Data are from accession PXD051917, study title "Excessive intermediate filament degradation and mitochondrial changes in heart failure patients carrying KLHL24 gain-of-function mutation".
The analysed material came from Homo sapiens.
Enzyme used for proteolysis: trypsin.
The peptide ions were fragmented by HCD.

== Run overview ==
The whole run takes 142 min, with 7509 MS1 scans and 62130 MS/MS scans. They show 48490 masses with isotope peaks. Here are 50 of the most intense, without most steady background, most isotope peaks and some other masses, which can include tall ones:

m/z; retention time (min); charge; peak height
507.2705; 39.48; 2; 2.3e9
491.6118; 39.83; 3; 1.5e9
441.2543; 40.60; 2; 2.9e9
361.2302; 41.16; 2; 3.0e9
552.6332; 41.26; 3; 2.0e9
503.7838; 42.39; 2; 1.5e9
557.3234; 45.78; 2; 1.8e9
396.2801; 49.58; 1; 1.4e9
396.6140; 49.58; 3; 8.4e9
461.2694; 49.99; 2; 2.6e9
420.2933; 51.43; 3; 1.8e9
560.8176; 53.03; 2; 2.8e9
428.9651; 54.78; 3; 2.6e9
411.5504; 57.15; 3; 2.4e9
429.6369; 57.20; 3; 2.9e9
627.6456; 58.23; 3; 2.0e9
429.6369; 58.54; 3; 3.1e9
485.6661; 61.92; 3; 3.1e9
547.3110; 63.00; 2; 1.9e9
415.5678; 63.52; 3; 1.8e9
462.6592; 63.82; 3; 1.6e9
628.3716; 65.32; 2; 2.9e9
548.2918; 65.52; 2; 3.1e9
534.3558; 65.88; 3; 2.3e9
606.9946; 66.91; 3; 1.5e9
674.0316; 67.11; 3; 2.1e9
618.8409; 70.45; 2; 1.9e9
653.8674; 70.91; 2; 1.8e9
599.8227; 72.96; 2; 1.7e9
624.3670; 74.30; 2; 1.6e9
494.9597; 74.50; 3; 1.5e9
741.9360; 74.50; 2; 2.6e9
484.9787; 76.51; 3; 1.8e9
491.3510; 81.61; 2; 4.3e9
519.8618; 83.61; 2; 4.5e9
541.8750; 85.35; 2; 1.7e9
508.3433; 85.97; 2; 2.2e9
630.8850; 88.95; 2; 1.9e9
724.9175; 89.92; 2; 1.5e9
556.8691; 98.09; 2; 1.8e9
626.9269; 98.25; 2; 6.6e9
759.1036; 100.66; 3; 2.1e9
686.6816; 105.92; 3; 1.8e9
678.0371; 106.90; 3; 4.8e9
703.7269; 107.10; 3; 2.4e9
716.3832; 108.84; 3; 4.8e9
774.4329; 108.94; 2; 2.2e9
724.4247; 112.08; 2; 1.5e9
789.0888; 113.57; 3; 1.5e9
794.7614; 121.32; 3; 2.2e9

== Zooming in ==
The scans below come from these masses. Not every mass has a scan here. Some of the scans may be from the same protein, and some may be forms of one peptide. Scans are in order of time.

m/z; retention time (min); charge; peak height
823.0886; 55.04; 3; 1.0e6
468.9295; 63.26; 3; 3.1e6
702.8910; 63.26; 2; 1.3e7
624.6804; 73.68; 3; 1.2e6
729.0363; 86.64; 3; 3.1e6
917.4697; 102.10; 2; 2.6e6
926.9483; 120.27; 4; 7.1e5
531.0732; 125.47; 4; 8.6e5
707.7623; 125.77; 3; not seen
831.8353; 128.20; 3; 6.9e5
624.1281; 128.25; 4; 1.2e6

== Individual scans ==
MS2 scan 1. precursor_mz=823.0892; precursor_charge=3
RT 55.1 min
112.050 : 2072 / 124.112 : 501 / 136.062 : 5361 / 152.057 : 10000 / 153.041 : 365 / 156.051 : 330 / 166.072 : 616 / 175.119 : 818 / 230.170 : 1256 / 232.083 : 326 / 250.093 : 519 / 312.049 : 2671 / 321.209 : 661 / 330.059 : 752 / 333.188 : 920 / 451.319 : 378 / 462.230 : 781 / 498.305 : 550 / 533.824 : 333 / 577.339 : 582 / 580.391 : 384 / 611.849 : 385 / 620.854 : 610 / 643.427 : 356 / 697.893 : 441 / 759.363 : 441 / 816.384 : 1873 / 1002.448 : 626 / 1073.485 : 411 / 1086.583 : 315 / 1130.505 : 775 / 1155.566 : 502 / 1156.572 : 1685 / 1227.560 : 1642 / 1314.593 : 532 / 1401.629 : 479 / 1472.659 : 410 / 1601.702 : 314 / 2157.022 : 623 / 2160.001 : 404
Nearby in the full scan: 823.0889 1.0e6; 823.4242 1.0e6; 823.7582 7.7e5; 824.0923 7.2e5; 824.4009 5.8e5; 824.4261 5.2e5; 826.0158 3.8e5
Fragment assignments: y1+ (175.119); y3+ (333.188); y4+ (462.230); b3++ (498.305); b4++ (533.824); b5++ (577.339); b6-H2O++ (611.849); b6++ (620.854); b8++ (697.893); y7+ (759.363); y8+ (816.384); y10+ (1002.448); y11+ (1073.485); y12+ (1130.505); y13+ (1227.560); y14+ (1314.593); y15+ (1401.629); y16+ (1472.659); y17+ (1601.702)
Proposed peptide: (tmtpro)-K(tmtpro)EEASSPGAGEGPAEEGTR
Reliability: 99%
Protein: Protein FAM83H (FAM83H, Q6ZRV2)

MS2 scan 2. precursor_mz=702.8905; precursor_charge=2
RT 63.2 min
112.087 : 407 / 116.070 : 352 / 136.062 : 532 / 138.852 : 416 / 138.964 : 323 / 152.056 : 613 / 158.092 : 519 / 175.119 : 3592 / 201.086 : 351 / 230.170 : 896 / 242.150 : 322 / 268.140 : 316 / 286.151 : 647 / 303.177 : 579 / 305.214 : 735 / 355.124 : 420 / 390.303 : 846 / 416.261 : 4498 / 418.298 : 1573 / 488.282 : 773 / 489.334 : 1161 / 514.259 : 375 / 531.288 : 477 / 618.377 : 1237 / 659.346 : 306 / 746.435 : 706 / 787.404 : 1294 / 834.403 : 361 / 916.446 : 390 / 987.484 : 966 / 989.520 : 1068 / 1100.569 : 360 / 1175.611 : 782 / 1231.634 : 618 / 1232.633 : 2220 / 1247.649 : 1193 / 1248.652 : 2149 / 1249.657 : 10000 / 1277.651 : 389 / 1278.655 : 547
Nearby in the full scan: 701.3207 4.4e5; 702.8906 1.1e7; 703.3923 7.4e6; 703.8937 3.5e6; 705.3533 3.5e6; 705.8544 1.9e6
Fragment assignments: Imm-R-NH3 (112.087); y1-NH3+ (158.092); y1+ (175.119); internal AE (201.086); internal LQ (242.150); y2-NH3+ (286.151); y2+ (303.177); tag ion (305.214); a1+ (390.303); y3+ (416.261); b1+ (418.298); b2+ (489.334); y4-NH3+ (514.259); y4+ (531.288); b3+ (618.377); y5+ (659.346); b4+ (746.435); y6+ (787.404); y7+ (916.446); y8+ (987.484); b6+ (989.520)
Proposed peptide: (tmtpro)-LAEQQDLQR
Reliability: 99%
Protein: Nesprin-2 (SYNE2, Q8WXH0)

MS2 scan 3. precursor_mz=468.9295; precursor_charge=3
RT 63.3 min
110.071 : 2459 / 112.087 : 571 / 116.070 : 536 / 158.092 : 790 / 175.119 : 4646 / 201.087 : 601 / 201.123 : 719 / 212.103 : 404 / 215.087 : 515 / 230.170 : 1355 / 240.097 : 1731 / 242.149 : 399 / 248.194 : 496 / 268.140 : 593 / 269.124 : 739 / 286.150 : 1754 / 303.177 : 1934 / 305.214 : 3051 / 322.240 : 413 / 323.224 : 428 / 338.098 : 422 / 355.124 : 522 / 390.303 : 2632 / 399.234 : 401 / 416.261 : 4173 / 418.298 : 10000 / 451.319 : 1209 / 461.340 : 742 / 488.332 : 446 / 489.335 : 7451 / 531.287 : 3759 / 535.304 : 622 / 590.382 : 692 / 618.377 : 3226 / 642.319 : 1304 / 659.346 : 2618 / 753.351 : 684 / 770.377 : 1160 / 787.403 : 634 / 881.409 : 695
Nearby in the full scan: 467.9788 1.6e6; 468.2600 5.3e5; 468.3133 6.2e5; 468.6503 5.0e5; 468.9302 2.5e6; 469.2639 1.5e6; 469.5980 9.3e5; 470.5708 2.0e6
Same neutral mass as scan 2, in a different charge state and at about the same time. Recurring here: that scan's b2+, b3+, y1+, y2+, y3+, y4+, y5+ and y6+.
Fragment assignments: Imm-R-NH3 (112.087); y1-NH3+ (158.092); y1+ (175.119); internal AE (201.087); internal LQ (242.149); y2-NH3+ (286.150); y2+ (303.177); tag ion (305.214); a1+ (390.303); y3-NH3+ (399.234); y3+ (416.261); b1+ (418.298); a2+ (461.340); b2+ (489.335); y4+ (531.287); a3+ (590.382); b3+ (618.377); y5-NH3+ (642.319); y5+ (659.346); y6-NH3+ (770.377); y6+ (787.403)
Proposed peptide: (tmtpro)-LAEQQDLQR
Reliability: 99%
Protein: Nesprin-2 (SYNE2, Q8WXH0)

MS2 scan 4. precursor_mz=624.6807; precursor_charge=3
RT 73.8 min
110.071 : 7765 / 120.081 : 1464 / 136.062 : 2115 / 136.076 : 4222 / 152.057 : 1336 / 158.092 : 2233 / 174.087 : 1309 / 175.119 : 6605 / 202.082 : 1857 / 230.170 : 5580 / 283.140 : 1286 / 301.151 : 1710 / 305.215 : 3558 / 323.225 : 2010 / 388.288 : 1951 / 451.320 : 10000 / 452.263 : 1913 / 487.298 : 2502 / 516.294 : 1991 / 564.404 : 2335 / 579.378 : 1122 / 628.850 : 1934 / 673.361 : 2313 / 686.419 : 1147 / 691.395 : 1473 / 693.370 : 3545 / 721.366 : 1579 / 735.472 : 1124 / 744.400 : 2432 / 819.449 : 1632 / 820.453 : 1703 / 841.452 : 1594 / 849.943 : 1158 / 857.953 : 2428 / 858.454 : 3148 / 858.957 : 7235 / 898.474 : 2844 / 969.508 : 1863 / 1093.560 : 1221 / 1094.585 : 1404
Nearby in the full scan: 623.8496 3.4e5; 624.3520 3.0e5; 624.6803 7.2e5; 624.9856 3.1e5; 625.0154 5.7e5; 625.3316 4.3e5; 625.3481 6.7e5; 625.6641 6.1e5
Fragment assignments: y1-NH3+ (158.092); y1+ (175.119); internal GPAG (283.140); tag ion (305.215); b5++ (452.263); y5+ (487.298); b7++ (516.294); b10++ (628.850); y7+ (673.361); b3-NH3+ (686.419); b11++ (693.370); y8+ (744.400); y9+ (841.452); y10+ (898.474); y11+ (969.508)
Proposed peptide: (tmtpro)-RLEAEAGPAGELAGAR
Reliability: 99%
Protein: Protein FAM83H (FAM83H, Q6ZRV2)

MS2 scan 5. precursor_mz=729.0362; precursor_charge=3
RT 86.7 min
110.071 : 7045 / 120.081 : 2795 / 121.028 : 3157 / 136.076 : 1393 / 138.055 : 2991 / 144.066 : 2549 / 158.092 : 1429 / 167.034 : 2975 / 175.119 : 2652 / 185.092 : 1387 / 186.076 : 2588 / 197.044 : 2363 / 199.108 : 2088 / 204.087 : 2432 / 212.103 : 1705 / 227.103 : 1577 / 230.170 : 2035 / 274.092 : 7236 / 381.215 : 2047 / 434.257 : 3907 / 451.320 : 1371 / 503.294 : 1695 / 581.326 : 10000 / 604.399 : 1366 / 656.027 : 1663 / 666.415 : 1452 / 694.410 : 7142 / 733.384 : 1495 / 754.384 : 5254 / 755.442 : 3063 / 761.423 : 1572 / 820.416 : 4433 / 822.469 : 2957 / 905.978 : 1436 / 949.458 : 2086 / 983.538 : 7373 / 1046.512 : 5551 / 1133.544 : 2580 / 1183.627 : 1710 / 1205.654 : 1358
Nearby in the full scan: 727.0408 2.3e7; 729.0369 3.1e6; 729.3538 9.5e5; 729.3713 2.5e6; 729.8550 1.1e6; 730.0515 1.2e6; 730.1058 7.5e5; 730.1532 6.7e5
Fragment assignments: Imm-F (120.081); y1-NH3+ (158.092); y1+ (175.119); internal SP (185.092); internal PE-CO (199.108); internal PE (227.103); b1+ (434.257); y4+ (503.294); b2+ (581.326); a3+ (666.415); b3+ (694.410); y6+ (733.384); y7+ (820.416); b4+ (822.469); y8+ (949.458); y9+ (1046.512); y10+ (1133.544)
Proposed peptide: (tmtpro)-EFLQTESPESTELQSR
Reliability: 99%
Protein: Nesprin-2 (SYNE2, Q8WXH0)

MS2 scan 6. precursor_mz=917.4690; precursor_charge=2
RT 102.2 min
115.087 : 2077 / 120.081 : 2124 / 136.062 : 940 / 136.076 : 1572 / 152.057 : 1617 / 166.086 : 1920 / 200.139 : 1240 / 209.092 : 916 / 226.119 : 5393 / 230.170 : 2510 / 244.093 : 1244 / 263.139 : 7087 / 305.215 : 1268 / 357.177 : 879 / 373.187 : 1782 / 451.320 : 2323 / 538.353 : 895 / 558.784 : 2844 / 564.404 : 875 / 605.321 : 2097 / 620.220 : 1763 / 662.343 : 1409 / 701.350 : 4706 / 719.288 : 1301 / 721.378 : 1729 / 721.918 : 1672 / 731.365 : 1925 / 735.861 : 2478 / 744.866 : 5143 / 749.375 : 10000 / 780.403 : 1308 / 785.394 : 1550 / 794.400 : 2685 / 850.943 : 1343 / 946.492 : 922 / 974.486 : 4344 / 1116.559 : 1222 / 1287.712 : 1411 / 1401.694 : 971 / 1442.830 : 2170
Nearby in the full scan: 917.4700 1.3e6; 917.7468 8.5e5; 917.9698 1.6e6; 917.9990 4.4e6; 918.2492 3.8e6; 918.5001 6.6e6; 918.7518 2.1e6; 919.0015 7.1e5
Fragment assignments: Imm-F (120.081); y1+ (166.086); y2+ (263.139); tag ion (305.215); internal IEN (357.177); y3-H2O+ (373.187); b3+ (605.321); b4+ (662.343); a5+ (721.378); b5-H2O+ (731.365); b5+ (749.375); a7+ (946.492); b7+ (974.486)
Proposed peptide: (tmtpro)-GQDGSPQIENIQPF
Reliability: 90%
Protein: Signal transducer and activator of transcription 6 (STAT6, P42226)

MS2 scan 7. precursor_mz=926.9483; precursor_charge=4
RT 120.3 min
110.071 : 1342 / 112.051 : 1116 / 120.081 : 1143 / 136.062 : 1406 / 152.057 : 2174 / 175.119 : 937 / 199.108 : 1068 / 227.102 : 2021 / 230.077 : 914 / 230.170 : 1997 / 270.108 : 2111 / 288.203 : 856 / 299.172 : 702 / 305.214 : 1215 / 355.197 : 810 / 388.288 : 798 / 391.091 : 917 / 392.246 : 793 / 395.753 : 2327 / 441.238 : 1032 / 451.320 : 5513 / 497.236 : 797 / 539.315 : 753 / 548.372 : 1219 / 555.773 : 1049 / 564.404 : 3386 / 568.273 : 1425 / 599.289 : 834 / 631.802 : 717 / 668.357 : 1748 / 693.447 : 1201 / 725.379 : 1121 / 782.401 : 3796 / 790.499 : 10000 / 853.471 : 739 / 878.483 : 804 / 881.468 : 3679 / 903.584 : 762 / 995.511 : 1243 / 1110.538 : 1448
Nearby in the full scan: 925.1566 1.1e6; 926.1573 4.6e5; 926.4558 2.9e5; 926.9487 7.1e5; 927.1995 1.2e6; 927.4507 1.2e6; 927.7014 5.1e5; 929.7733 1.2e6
Fragment assignments: Imm-F (120.081); internal PE-CO (199.108); internal PE (227.102); internal ND (230.077); internal PGD (270.108); internal INA (299.172); tag ion (305.214); internal C(cam)DD (391.091); b1+ (392.246); y4++ (395.753); y1+ (451.320); internal PGDIN (497.236); b2+ (539.315); y2+ (564.404); internal PGDINA (568.273); b3+ (668.357); y3+ (693.447); b4+ (725.379); b5+ (782.401); y4+ (790.499); a6+ (853.471); b6+ (881.468); y5+ (903.584); b7+ (995.511); b8+ (1110.538)
Proposed peptide: (tmtpro)-SFEGGVNDSTC(cam)LLC(cam)DDC(cam)PGDINALPELK(tmtpro)
Reliability: 90%
Protein: Zinc finger E-box-binding homeobox 1 (ZEB1, P37275)

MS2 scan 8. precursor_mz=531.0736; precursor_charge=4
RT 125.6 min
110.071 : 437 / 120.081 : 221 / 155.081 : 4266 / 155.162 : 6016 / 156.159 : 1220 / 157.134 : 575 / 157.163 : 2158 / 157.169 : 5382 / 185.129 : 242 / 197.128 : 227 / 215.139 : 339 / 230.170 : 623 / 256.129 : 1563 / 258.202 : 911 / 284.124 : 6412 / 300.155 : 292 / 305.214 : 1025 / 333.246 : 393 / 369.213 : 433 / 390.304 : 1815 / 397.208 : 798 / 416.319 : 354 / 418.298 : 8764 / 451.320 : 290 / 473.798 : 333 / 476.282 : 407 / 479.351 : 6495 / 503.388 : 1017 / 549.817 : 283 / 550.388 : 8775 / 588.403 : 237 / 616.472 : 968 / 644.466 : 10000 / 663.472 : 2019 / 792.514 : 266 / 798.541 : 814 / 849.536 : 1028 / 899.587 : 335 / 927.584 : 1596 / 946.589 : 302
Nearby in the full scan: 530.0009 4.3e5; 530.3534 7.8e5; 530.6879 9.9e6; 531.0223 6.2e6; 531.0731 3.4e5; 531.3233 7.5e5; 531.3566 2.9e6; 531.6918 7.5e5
Fragment assignments: Imm-H (110.071); Imm-F (120.081); tag ion (305.214); y1+ (451.320); b6++ (476.282); b7++ (549.817); b3+ (588.403)
Proposed peptide: (tmtpro)-GLLPEHFLFLAQK(tmtpro)
Reliability: 90%
Protein: Signal transducer and activator of transcription 6 (STAT6, P42226)

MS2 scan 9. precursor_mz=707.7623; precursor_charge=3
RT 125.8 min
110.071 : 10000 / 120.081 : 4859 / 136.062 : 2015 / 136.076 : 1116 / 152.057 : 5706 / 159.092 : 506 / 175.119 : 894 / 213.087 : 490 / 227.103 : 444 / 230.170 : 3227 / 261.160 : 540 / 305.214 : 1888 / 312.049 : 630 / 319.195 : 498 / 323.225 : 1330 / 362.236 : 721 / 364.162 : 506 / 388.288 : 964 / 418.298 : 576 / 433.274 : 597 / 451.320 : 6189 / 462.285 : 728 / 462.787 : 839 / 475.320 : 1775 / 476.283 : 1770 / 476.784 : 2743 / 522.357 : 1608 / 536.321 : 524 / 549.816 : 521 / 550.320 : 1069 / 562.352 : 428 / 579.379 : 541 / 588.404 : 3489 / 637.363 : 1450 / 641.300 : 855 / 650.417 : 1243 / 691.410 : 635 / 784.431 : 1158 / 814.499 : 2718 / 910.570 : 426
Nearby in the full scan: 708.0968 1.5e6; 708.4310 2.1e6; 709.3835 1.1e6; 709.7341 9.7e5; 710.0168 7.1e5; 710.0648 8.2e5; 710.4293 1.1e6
The same neutral mass as scan 8, at another charge and at about the same time. Recurring here: that scan's b3+, b6++, b7++ and y1+.
Fragment assignments: Imm-H (110.071); Imm-F (120.081); internal PE (227.103); internal FL (261.160); tag ion (305.214); b1+ (362.236); internal PEH (364.162); y1+ (451.320); b2+ (475.320); b6++ (476.283); b7++ (549.816); y2-NH3+ (562.352); y2+ (579.379); b3+ (588.404); y3+ (650.417); b5+ (814.499); y5+ (910.570)
Proposed peptide: (tmtpro)-GLLPEHFLFLAQK(tmtpro)
Reliability: 99%
Protein: Signal transducer and activator of transcription 6 (STAT6, P42226)

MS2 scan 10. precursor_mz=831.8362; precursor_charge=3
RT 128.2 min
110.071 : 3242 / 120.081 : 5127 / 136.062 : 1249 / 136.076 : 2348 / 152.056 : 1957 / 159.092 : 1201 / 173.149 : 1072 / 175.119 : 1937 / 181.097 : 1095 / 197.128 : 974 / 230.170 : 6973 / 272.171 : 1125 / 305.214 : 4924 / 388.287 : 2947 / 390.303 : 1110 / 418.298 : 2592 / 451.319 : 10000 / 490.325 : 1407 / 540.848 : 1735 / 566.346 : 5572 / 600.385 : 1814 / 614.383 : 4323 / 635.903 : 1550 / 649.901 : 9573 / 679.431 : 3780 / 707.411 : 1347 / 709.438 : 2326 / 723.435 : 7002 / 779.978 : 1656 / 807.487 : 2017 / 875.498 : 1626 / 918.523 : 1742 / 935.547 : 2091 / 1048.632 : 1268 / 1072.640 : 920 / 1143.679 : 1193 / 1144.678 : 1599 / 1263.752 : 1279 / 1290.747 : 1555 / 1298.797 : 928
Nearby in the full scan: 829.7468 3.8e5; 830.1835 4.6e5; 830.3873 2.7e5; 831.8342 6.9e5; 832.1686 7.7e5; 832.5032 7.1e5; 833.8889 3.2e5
Fragment assignments: Imm-F (120.081); tag ion (305.214); a1+ (390.303); b1+ (418.298); y1+ (451.319); b3++ (490.325); b4++ (540.848); y2+ (566.346); b5++ (614.383); b6++ (649.901); y3+ (679.431); y9++ (707.411); b7++ (723.435); b8++ (779.978); y4+ (807.487); y5-NH3+ (918.523); y5+ (935.547); y6+ (1048.632); b6+ (1298.797)
Proposed peptide: (tmtpro)-LK(tmtpro)ETFAFIQQLDK(tmtpro)
Reliability: 99%
Protein: Nesprin-2 (SYNE2, Q8WXH0)

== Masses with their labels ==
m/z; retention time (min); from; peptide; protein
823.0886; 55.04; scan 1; (tmtpro)-K(tmtpro)EEASSPGAGEGPAEEGTR; FAM83H
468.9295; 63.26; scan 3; (tmtpro)-LAEQQDLQR; SYNE2
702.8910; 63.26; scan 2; (tmtpro)-LAEQQDLQR; SYNE2
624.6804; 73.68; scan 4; (tmtpro)-RLEAEAGPAGELAGAR; FAM83H
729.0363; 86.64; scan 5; (tmtpro)-EFLQTESPESTELQSR; SYNE2
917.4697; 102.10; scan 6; (tmtpro)-GQDGSPQIENIQPF; STAT6
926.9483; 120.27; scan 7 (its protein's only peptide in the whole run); (tmtpro)-SFEGGVNDSTC(cam)LLC(cam)DDC(cam)PGDINALPELK(tmtpro); ZEB1 (rests on one peptide)
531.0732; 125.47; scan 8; (tmtpro)-GLLPEHFLFLAQK(tmtpro); STAT6
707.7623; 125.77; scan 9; (tmtpro)-GLLPEHFLFLAQK(tmtpro); STAT6
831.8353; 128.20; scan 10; (tmtpro)-LK(tmtpro)ETFAFIQQLDK(tmtpro); SYNE2
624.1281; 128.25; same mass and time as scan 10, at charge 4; (tmtpro)-LK(tmtpro)ETFAFIQQLDK(tmtpro); SYNE2

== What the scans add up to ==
- Scans 1 and 4: 2 peptides of Protein FAM83H (FAM83H, Q6ZRV2). These scans cover residues 379-394 and 1142-1160 of its 1179 residues.
- Scans 2, 3, 5 and 10: 3 peptides of Nesprin-2 (SYNE2, Q8WXH0). These scans cover residues 6017-6029, 6063-6071 and 6619-6634 of its 6885 residues.
- Scans 6, 8 and 9: 2 peptides of Signal transducer and activator of transcription 6 (STAT6, P42226). These scans cover residues 468-480 and 579-592 of its 847 residues.